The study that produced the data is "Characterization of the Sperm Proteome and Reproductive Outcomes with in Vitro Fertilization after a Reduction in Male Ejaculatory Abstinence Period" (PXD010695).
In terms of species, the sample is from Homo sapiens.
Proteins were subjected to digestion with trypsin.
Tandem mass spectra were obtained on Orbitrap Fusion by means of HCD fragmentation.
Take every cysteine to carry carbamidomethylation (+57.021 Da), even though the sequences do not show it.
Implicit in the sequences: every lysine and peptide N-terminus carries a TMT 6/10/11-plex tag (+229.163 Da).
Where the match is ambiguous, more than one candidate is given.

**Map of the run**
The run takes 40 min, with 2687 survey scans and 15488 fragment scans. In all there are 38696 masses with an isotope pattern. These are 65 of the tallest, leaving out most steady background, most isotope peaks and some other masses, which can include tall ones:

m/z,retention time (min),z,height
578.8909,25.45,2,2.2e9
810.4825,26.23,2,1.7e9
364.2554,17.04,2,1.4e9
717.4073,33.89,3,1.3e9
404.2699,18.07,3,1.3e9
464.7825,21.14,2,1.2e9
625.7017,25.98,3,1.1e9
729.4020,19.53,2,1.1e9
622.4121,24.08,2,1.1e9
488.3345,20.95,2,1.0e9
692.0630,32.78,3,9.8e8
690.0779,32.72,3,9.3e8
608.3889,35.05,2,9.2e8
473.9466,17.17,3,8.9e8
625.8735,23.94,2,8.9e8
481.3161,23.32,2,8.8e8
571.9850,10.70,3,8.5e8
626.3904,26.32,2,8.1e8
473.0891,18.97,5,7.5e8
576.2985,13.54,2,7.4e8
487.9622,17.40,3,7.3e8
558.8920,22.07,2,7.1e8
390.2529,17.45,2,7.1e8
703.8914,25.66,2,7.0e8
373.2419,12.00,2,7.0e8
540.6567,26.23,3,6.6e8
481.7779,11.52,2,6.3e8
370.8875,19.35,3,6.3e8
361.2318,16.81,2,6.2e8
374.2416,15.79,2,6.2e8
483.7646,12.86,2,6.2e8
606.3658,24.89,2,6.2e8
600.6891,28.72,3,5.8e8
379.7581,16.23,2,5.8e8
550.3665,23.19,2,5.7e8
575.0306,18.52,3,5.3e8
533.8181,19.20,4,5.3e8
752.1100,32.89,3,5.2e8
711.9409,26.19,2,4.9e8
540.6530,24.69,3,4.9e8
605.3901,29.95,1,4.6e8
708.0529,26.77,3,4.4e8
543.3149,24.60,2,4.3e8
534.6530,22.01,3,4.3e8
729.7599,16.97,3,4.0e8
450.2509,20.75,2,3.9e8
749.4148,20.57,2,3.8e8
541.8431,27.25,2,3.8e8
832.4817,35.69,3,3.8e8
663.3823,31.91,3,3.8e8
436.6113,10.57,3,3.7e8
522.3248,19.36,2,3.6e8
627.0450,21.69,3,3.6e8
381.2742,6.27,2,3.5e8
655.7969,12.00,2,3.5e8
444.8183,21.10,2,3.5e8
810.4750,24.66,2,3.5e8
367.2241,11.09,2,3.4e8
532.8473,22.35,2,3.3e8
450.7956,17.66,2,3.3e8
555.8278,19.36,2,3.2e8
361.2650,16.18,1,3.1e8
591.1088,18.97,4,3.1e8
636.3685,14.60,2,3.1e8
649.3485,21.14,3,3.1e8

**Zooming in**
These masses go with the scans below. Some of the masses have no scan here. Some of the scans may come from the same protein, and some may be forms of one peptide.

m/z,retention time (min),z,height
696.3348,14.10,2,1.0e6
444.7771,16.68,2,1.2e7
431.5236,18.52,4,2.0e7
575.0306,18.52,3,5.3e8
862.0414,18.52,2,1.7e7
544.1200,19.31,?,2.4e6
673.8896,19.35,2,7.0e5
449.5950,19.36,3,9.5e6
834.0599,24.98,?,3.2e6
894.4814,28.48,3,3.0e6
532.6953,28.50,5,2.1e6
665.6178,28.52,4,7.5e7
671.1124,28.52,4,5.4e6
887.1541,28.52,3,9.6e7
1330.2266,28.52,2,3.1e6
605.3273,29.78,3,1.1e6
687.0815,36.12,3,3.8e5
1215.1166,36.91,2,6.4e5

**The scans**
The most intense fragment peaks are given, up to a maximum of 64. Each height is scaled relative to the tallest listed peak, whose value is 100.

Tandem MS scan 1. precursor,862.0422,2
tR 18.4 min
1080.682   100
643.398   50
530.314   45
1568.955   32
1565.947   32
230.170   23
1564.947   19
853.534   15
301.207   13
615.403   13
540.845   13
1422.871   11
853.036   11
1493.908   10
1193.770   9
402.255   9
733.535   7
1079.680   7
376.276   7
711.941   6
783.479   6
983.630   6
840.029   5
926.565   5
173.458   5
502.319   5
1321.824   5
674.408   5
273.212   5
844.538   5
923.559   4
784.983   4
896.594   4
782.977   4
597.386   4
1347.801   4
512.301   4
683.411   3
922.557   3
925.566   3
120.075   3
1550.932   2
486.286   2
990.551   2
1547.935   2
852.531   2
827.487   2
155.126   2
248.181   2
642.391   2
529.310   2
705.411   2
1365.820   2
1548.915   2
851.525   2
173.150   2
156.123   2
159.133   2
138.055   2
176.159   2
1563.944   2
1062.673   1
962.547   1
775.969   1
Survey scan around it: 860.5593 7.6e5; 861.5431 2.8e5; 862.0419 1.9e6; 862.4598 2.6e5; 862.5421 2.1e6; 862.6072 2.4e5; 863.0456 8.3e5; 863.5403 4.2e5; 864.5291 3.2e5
Peaks accounted for: 376.276 = y(1) | 733.535 = y(2) | 896.594 = y(3) | 983.630 = y(4) | 1080.682 = y(5) | 540.845 = y(5)++ | 1193.770 = y(6) | 597.386 = y(6)++ | 1321.824 = y(7) | 1422.871 = y(8) | 711.941 = y(8)++ | 301.207 = b(1) | 402.255 = b(2) | 530.314 = b(3) | 643.398 = b(4) | 827.487 = b(6) | 990.551 = b(7) | 1347.801 = b(8) | 674.408 = b(8)++ | 1062.673 = y(5)-H2O | 512.301 = b(3)-H2O | 273.212 = a(1) | 502.319 = a(3) | 615.403 = a(4) | 962.547 = a(7) | 853.036 = p-H2O++ | 853.534 = p-NH3++ | 705.411 = internal PSYK | 230.170 = intact tag
Best candidate: ATQIPSYKK
Estimated probability: 0.99
From: Prostatic acid phosphatase (ACP3, P15309)

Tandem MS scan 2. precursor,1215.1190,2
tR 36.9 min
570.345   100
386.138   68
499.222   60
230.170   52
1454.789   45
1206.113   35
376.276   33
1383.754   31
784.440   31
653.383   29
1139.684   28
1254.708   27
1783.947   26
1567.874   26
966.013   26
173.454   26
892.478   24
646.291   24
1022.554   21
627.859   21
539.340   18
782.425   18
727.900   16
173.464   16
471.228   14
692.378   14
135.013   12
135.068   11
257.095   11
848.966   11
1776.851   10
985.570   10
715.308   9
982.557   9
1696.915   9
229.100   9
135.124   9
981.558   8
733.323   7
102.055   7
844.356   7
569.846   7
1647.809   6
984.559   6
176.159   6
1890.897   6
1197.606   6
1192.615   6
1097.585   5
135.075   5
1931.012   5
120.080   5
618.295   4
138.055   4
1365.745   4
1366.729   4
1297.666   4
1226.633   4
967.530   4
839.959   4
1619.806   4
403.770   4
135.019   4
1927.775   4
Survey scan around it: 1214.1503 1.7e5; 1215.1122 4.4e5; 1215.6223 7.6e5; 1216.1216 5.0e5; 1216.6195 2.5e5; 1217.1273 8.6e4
Peaks accounted for: -
Best candidate: unidentified

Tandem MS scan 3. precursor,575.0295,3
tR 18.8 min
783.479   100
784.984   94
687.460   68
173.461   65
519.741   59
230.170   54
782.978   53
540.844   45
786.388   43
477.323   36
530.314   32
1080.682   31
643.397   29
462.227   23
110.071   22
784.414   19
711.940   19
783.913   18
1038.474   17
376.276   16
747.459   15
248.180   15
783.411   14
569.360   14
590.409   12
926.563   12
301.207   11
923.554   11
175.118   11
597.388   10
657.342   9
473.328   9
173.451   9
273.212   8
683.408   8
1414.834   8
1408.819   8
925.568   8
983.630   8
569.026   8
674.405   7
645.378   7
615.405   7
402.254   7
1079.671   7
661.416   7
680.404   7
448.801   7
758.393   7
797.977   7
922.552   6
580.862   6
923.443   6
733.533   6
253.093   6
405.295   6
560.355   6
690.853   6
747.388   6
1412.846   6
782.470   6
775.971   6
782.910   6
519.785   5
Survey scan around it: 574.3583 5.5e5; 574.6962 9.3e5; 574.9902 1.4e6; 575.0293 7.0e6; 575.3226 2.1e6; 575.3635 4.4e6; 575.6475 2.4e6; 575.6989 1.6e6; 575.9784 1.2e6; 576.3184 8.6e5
The same neutral mass as scan 1, in a different charge state and at about the same time. Recurring here: that scan's b(8)++, y(1), y(2), y(4), y(5), y(5)++, y(6)++ and y(8)++.
Peaks accounted for: 376.276 = y(1) | 733.533 = y(2) | 448.801 = y(3)++ | 983.630 = y(4) | 1080.682 = y(5) | 540.844 = y(5)++ | 597.388 = y(6)++ | 661.416 = y(7)++ | 711.940 = y(8)++ | 301.207 = b(1) | 402.254 = b(2) | 530.314 = b(3) | 643.397 = b(4) | 674.405 = b(8)++ | 273.212 = a(1) | 615.405 = a(4) | 569.026 = p-H2O+++ | 230.170 = intact tag | 569.360 = p-H2O+++ isotope
Best candidate: ATQIPSYKK
Estimated probability: 0.99
From: Prostatic acid phosphatase (ACP3, P15309)

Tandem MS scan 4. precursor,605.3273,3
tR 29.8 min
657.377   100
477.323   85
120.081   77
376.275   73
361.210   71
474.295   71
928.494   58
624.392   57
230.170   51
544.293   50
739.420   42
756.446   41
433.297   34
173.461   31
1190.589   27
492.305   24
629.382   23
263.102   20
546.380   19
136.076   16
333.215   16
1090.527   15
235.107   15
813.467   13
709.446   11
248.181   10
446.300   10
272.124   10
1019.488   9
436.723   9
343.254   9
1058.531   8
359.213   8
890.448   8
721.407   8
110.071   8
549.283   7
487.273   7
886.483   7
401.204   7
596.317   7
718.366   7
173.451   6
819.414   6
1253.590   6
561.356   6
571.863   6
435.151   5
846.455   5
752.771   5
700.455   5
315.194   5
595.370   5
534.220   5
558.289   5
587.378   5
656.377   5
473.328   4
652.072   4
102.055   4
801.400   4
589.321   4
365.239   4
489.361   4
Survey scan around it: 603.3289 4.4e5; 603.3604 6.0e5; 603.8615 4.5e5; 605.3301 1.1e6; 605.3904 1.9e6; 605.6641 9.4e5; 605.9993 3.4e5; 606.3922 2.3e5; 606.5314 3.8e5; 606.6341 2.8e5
Peaks accounted for: 376.275 = y(1) | 477.323 = y(2) | 624.392 = y(3) | 739.420 = y(4) | 886.483 = y(5) | 1058.531 = y(7) | 359.213 = b(1) | 487.273 = b(2) | 544.293 = b(3) | 657.377 = b(4) | 756.446 = b(5) | 813.467 = b(6) | 928.494 = b(7) | 1190.589 = b(9) | 721.407 = y(4)-H2O | 361.210 = y(4)-H2O++ | 629.382 = a(4) | 235.107 = internal DF-CO | 263.102 = internal DF | 272.124 = internal VGD | 435.151 = internal GDFD | 102.055 = E immonium | 120.081 = F immonium | 230.170 = intact tag
Best candidate: EQGIVGDFDFTK
Estimated probability: 0.99
From: Serine/threonine-protein kinase 31 (STK31, Q9BXU1)

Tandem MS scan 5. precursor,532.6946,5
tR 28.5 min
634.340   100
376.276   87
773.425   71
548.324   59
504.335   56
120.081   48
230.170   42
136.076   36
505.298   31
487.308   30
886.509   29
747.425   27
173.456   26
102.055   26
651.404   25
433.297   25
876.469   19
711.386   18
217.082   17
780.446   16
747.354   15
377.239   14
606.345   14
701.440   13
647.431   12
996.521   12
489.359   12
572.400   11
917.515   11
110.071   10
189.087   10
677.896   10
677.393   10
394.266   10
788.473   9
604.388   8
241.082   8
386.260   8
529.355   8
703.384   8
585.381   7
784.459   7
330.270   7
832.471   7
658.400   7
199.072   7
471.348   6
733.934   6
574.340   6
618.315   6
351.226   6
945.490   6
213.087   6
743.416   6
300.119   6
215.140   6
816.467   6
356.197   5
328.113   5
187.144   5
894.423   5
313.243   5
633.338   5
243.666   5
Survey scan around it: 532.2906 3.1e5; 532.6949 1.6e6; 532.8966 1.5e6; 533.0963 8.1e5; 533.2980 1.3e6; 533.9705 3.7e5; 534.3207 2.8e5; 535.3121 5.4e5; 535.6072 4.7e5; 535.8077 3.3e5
Peaks accounted for: 376.276 = y(1) | 504.335 = y(2) | 651.404 = y(3) | 780.446 = y(4) | 996.521 = y(6) | 677.393 = y(7)++ | 733.934 = y(8)++ | 784.459 = y(9)++ | 377.239 = b(1) | 505.298 = b(2) | 634.340 = b(3) | 747.425 = b(4) | 876.469 = b(5) | 832.471 = b(10)++ | 487.308 = y(2)-NH3 | 945.490 = b(6)-H2O | 606.345 = a(3) | 187.144 = internal TL-CO | 189.087 = internal ES-CO | 199.072 = internal ES-H2O | 215.140 = internal TL | 217.082 = internal ES | 471.348 = internal LK | 572.400 = internal TLK | 574.340 = internal KSE | 701.440 = internal ETLK | 703.384 = internal KSEE | 102.055 = E immonium | 120.081 = F immonium | 230.170 = intact tag | 677.896 = y(7)++ isotope
Best candidate: FQELESETLKSEEFQK
Estimated probability: 0.99
From: Prostatic acid phosphatase (ACP3, P15309)

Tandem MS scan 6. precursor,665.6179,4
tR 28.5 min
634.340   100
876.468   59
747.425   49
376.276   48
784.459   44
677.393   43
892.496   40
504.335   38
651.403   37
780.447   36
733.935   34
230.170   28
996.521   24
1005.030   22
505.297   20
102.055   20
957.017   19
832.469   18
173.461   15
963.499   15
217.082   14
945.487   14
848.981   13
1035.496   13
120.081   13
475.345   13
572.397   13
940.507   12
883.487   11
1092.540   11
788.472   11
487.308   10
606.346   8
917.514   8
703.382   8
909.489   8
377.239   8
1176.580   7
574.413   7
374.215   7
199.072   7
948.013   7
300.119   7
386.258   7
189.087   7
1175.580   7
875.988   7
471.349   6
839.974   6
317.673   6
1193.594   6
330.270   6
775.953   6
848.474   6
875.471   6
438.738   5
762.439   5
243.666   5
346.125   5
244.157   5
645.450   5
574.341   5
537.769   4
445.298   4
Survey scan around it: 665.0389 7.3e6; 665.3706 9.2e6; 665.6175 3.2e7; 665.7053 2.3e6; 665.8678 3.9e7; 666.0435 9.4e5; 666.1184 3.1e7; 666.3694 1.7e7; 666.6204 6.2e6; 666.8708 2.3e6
The same neutral mass as scan 5, at another charge and at about the same time. Shared peaks include scan 5's y(1), y(2), y(3), y(4), y(6), y(7)++, y(8)++ and y(9)++.
Peaks accounted for: 376.276 = y(1) | 504.335 = y(2) | 651.403 = y(3) | 780.447 = y(4) | 909.489 = y(5) | 996.521 = y(6) | 677.393 = y(7)++ | 733.935 = y(8)++ | 784.459 = y(9)++ | 848.981 = y(10)++ | 892.496 = y(11)++ | 957.017 = y(12)++ | 377.239 = b(1) | 505.297 = b(2) | 634.340 = b(3) | 747.425 = b(4) | 876.468 = b(5) | 963.499 = b(6) | 1092.540 = b(7) | 1193.594 = b(8) | 832.469 = b(10)++ | 875.988 = b(11)++ | 940.507 = b(12)++ | 1005.030 = b(13)++ | 487.308 = y(2)-NH3 | 244.157 = y(2)-NH3++ | 762.439 = y(4)-H2O | 775.953 = y(9)-NH3++ | 839.974 = y(10)-H2O++ | 883.487 = y(11)-H2O++ | 948.013 = y(12)-H2O++ | 945.487 = b(6)-H2O | 1175.580 = b(8)-H2O | 606.346 = a(3) | 848.474 = a(5) | 189.087 = internal ES-CO | 199.072 = internal ES-H2O | 217.082 = internal ES | 346.125 = internal ESE | 445.298 = internal KS | 471.349 = internal LK | 572.397 = internal TLK | 574.341 = internal KSE | 703.382 = internal KSEE | 102.055 = E immonium | 120.081 = F immonium | 230.170 = intact tag | 1176.580 = b(8)-H2O isotope
Best candidate: FQELESETLKSEEFQK
Estimated probability: 0.99
From: Prostatic acid phosphatase (ACP3, P15309)

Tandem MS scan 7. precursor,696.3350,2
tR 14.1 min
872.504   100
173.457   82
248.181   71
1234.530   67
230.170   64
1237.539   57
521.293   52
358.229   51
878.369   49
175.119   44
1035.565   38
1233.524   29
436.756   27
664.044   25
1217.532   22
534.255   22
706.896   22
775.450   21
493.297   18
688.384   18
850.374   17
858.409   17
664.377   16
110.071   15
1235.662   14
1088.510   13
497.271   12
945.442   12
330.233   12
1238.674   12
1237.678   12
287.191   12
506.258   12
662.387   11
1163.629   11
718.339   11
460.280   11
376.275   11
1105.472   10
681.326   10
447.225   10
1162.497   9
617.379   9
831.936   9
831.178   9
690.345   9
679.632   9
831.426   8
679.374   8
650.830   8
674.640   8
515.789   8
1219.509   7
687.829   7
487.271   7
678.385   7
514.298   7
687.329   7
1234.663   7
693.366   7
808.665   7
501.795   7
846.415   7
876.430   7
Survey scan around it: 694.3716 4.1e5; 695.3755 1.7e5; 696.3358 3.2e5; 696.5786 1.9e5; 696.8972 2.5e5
Peaks accounted for: 175.119 = y(1) | 514.298 = y(4) | 858.409 = y(7) | 945.442 = y(8) | 1105.472 = y(9) | 287.191 = b(1) | 447.225 = b(2) | 534.255 = b(3) | 718.339 = b(5) | 878.369 = b(6) | 1088.510 = b(8) | 1217.532 = b(9) | 497.271 = y(4)-NH3 | 506.258 = a(3) | 690.345 = a(5) | 850.374 = a(6) | 687.329 = p-H2O++ | 687.829 = p-NH3++ | 230.170 = intact tag
Best candidate: GCSPSCPLER
Estimated probability: 0.99
From: Prostatic acid phosphatase (ACP3, P15309)

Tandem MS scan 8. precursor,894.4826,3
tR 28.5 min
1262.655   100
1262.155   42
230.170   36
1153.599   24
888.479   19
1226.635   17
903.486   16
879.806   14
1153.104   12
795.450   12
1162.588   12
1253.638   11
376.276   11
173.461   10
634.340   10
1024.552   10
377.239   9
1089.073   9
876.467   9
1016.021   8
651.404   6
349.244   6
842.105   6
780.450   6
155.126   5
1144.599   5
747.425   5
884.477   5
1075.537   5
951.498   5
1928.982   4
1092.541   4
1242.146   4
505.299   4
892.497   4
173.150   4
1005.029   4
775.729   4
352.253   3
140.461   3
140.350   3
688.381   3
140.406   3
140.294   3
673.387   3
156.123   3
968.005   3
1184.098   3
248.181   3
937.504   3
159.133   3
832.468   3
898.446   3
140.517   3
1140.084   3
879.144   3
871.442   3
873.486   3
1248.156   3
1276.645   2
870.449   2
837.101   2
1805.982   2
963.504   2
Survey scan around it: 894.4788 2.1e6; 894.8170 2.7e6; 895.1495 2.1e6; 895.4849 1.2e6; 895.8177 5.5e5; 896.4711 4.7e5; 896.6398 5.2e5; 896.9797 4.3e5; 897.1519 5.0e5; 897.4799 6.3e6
Compared with scan 6, this peptide measures about 21.98 Da heavier. The peaks in common include that scan's b(4), b(5), b(6), b(7), b(10)++, y(1), y(3) and y(4). Moved by the same mass, divided by the ion's charge: that scan's b(12)++ to 951.498, b(13)++ to 1016.021, y(7)++ to 688.381, y(9)++ to 795.450, y(11)++ to 903.486.
Peaks accounted for: 376.276 = y(1) | 651.404 = y(3) | 780.450 = y(4) | 688.381 = y(7)++ | 795.450 = y(9)++ | 1805.982 = y(11) | 903.486 = y(11)++ | 968.005 = y(12)++ | 1024.552 = y(13)++ | 1089.073 = y(14)++ | 1153.104 = y(15)++ | 377.239 = b(1) | 505.299 = b(2) | 634.340 = b(3) | 747.425 = b(4) | 876.467 = b(5) | 963.504 = b(6) | 1092.541 = b(7) | 832.468 = b(10)++ | 951.498 = b(12)++ | 1016.021 = b(13)++ | 349.244 = a(1) | 888.479 = p-H2O+++ | 230.170 = intact tag | 1153.599 = y(15)++ isotope
Best candidate: FQELESETLKSEEFQK plus a sodium ion in place of a proton (+21.982 Da), site not determined
Estimated probability: 0.90
From: Prostatic acid phosphatase (ACP3, P15309)

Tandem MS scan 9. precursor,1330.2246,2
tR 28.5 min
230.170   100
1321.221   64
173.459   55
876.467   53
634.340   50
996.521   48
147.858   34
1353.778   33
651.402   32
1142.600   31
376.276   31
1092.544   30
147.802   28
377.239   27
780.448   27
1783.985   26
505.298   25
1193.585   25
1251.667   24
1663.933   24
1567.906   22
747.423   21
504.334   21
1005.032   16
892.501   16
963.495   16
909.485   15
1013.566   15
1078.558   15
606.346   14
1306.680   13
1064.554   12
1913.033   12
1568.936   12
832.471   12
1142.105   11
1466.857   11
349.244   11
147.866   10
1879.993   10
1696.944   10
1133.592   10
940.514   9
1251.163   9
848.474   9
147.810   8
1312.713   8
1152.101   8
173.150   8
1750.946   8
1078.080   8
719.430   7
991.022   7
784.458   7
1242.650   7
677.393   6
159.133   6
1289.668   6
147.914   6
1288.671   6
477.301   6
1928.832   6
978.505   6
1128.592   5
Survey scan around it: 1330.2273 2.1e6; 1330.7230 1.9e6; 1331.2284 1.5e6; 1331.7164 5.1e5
Same neutral mass as scan 5, in a different charge state and at about the same time. The peaks in common include that scan's b(5), b(10)++, y(1), y(2), y(3), y(4), y(6) and y(9)++.
Peaks accounted for: 376.276 = y(1) | 504.334 = y(2) | 651.402 = y(3) | 780.448 = y(4) | 909.485 = y(5) | 996.521 = y(6) | 1353.778 = y(7) | 1466.857 = y(8) | 1567.906 = y(9) | 784.458 = y(9)++ | 1696.944 = y(10) | 1783.985 = y(11) | 892.501 = y(11)++ | 1913.033 = y(12) | 1013.566 = y(13)++ | 1078.080 = y(14)++ | 1142.105 = y(15)++ | 377.239 = b(1) | 505.298 = b(2) | 634.340 = b(3) | 747.423 = b(4) | 876.467 = b(5) | 963.495 = b(6) | 1092.544 = b(7) | 1193.585 = b(8) | 1306.680 = b(9) | 1663.933 = b(10) | 832.471 = b(10)++ | 1750.946 = b(11) | 1879.993 = b(12) | 940.514 = b(12)++ | 1005.032 = b(13)++ | 1078.558 = b(14)++ | 1142.600 = b(15)++ | 978.505 = y(6)-H2O | 1288.671 = b(9)-H2O | 1289.668 = b(9)-NH3 | 1133.592 = b(15)-H2O++ | 349.244 = a(1) | 477.301 = a(2) | 606.346 = a(3) | 719.430 = a(4) | 848.474 = a(5) | 1321.221 = p-H2O++ | 230.170 = intact tag
Best candidate: FQELESETLKSEEFQK
Estimated probability: 0.99
From: Prostatic acid phosphatase (ACP3, P15309)

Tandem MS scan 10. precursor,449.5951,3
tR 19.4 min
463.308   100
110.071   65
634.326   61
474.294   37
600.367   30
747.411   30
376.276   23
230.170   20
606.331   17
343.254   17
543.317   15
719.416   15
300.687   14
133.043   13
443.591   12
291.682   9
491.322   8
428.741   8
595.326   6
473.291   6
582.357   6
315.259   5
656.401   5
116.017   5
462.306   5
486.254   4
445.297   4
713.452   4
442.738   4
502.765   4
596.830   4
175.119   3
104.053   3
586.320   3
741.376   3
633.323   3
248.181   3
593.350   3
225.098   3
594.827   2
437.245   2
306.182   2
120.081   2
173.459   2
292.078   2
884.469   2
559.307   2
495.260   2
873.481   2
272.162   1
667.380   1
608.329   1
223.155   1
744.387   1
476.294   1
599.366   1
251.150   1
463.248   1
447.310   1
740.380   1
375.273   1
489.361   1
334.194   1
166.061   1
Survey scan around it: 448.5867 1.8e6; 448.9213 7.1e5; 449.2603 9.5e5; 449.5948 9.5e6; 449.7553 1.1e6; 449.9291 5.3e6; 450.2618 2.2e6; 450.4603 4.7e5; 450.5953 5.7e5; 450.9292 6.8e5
Peaks accounted for: 376.276 = y(1) | 463.308 = y(2) | 600.367 = y(3) | 300.687 = y(3)++ | 713.452 = y(4) | 873.481 = y(5) | 437.245 = y(5)++ | 502.765 = y(6)++ | 343.254 = b(1) | 474.294 = b(2) | 634.326 = b(3) | 747.411 = b(4) | 884.469 = b(5) | 442.738 = b(5)++ | 486.254 = b(6)++ | 445.297 = y(2)-H2O | 223.155 = y(2)-H2O++ | 582.357 = y(3)-H2O | 291.682 = y(3)-H2O++ | 315.259 = a(1) | 606.331 = a(3) | 719.416 = a(4) | 443.591 = p-H2O+++ | 225.098 = internal HS | 251.150 = internal LH | 292.078 = internal MC | 104.053 = M immonium | 110.071 = H immonium | 133.043 = C(cam) immonium | 230.170 = intact tag
Best candidate: IMCLHSK
Estimated probability: 0.99
From: Calcium/calmodulin-dependent protein kinase kinase 2 (CAMKK2, Q96RR4)

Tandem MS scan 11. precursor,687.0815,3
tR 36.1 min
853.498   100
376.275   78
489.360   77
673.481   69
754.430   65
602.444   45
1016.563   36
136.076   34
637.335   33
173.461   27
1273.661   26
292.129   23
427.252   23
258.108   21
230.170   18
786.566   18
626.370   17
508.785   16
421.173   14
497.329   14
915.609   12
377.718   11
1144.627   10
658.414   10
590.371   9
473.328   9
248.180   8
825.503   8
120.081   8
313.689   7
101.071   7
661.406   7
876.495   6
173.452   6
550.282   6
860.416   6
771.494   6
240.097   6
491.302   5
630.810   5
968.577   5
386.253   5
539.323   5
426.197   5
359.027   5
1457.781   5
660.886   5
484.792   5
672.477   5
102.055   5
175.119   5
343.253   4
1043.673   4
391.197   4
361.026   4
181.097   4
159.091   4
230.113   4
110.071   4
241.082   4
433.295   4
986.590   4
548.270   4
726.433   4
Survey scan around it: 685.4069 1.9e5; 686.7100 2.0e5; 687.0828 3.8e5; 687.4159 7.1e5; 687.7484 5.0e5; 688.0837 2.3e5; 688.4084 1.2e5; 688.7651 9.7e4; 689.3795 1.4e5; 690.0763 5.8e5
Peaks accounted for: 376.275 = y(1) | 489.360 = y(2) | 602.444 = y(3) | 673.481 = y(4) | 786.566 = y(5) | 915.609 = y(6) | 1043.673 = y(7) | 497.329 = b(3) | 626.370 = b(4) | 754.430 = b(5) | 853.498 = b(6) | 1016.563 = b(7) | 1144.627 = b(8) | 1273.661 = b(9) | 1457.781 = b(11) | 726.433 = a(5) | 825.503 = a(6) | 230.113 = internal EQ-CO | 240.097 = internal EQ-H2O | 258.108 = internal EQ | 292.129 = internal YQ | 391.197 = internal QVY | 421.173 = internal YQE | 101.071 = Q immonium | 102.055 = E immonium | 136.076 = Y immonium | 230.170 = intact tag
Best candidate: GPIEQVYQEIAILK
Estimated probability: 0.99
From: Calcium/calmodulin-dependent protein kinase kinase 2 (CAMKK2, Q96RR4)
Likely interfering peptide: LFPALQSVVSQAVDK (3+), giving 491.302 = y(2) | 590.371 = y(3) | 658.414 = b(4) | 661.406 = y(4) | 771.494 = b(5) | 876.495 = y(6) | 986.590 = b(7)

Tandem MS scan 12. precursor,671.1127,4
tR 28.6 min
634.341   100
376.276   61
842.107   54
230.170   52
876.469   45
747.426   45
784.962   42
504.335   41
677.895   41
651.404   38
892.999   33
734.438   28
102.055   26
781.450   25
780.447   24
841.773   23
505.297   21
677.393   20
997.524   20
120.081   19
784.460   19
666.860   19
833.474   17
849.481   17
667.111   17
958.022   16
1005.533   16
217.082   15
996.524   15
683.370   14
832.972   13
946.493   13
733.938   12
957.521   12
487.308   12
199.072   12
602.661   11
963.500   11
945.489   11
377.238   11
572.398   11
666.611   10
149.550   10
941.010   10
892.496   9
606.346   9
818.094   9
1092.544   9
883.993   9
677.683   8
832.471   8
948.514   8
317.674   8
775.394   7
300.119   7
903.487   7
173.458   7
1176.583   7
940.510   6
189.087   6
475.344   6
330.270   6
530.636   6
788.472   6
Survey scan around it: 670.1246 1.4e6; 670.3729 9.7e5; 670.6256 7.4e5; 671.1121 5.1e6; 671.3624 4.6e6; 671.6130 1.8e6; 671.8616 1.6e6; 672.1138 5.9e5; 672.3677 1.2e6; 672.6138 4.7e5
Same neutral mass as scan 8, in a different charge state and at about the same time. A modification may sit on another residue here, which would move the fragments between the two sites. Shared peaks include that scan's b(3), b(4), b(5), b(6), y(1), y(3), y(4) and y(11)++.
Peaks accounted for: 376.276 = y(1) | 504.335 = y(2) | 651.404 = y(3) | 780.447 = y(4) | 996.524 = y(6) | 677.393 = y(7)++ | 733.938 = y(8)++ | 784.460 = y(9)++ | 903.487 = y(11)++ | 602.661 = y(11)+++ | 683.370 = y(13)+++ | 377.238 = b(1) | 505.297 = b(2) | 634.341 = b(3) | 747.426 = b(4) | 876.469 = b(5) | 963.500 = b(6) | 487.308 = y(2)-NH3 | 945.489 = b(6)-H2O | 606.346 = a(3) | 666.611 = p-H2O++++ | 666.860 = p-NH3++++ | 189.087 = internal ES-CO | 199.072 = internal ES-H2O | 217.082 = internal ES | 572.398 = internal TLK | 102.055 = E immonium | 120.081 = F immonium | 230.170 = intact tag | 667.111 = p-NH3++++ isotope | 946.493 = b(6)-H2O isotope
Best candidate: FQELESETLKSEEFQK with a sodium ion in place of a proton (+21.982 Da); the site is not settled
Estimated probability: 0.90
From: Prostatic acid phosphatase (ACP3, P15309)

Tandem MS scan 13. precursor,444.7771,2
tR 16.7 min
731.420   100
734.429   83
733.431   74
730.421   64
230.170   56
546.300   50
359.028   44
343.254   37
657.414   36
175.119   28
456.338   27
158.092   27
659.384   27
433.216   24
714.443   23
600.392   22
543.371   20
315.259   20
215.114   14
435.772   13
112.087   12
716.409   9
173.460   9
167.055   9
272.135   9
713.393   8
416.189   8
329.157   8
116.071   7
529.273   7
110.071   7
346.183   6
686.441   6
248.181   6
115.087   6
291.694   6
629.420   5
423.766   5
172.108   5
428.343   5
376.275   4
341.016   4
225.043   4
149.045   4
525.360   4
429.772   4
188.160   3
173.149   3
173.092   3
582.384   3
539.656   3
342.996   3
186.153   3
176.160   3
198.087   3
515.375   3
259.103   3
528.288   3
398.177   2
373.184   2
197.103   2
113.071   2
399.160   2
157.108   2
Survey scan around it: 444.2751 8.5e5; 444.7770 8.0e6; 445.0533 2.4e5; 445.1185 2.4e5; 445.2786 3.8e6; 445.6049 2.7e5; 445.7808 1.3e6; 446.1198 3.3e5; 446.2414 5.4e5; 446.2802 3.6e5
Peaks accounted for: 175.119 = y(1) | 346.183 = y(4) | 433.216 = y(5) | 546.300 = y(6) | 343.254 = b(1) | 456.338 = b(2) | 543.371 = b(3) | 600.392 = b(4) | 657.414 = b(5) | 157.108 = y(1)-H2O | 158.092 = y(1)-NH3 | 215.114 = y(2)-NH3 | 272.135 = y(3)-NH3 | 329.157 = y(4)-NH3 | 416.189 = y(5)-NH3 | 528.288 = y(6)-H2O | 529.273 = y(6)-NH3 | 525.360 = b(3)-H2O | 582.384 = b(4)-H2O | 315.259 = a(1) | 428.343 = a(2) | 515.375 = a(3) | 629.420 = a(5) | 435.772 = p-H2O++ | 259.103 = internal SGGG | 112.087 = R-NH3 immonium | 230.170 = intact tag
Best candidate: LLSGGGR
Estimated probability: 0.99
From: Protein FAM3B (FAM3B, P58499)

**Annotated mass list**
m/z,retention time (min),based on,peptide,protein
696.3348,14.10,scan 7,GCSPSCPLER,ACP3
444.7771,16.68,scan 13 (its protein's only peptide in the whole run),LLSGGGR,FAM3B (rests on one peptide)
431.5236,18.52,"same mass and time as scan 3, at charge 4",ATQIPSYKK,ACP3
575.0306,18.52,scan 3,ATQIPSYKK,ACP3
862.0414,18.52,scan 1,ATQIPSYKK,ACP3
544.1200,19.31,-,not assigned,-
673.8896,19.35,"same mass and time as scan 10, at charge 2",IMCLHSK,CAMKK2
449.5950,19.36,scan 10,IMCLHSK,CAMKK2
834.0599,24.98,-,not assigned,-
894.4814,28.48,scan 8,FQELESETLKSEEFQK with a sodium ion in place of a proton (+21.982 Da) (unlocalised),ACP3
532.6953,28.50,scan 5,FQELESETLKSEEFQK,ACP3
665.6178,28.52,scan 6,FQELESETLKSEEFQK,ACP3
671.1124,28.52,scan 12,"FQELESETLKSEEFQK plus a sodium ion in place of a proton (+21.982 Da), site not determined",ACP3
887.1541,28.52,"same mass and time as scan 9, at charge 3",FQELESETLKSEEFQK,ACP3
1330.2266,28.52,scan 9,FQELESETLKSEEFQK,ACP3
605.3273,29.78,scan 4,EQGIVGDFDFTK,STK31
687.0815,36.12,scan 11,GPIEQVYQEIAILK,CAMKK2
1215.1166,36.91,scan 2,not assigned,-

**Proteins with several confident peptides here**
- Scans 1, 3, 5, 6, 7, 8, 9 and 12: 3 peptides of Prostatic acid phosphatase (ACP3, P15309). These scans cover residues 164-179, 274-282 and 346-355 of its 386 residues.
- Scans 10 and 11: 2 peptides of Calcium/calmodulin-dependent protein kinase kinase 2 (CAMKK2, Q96RR4). These scans cover residues 228-241 and 395-401 of its 588 residues.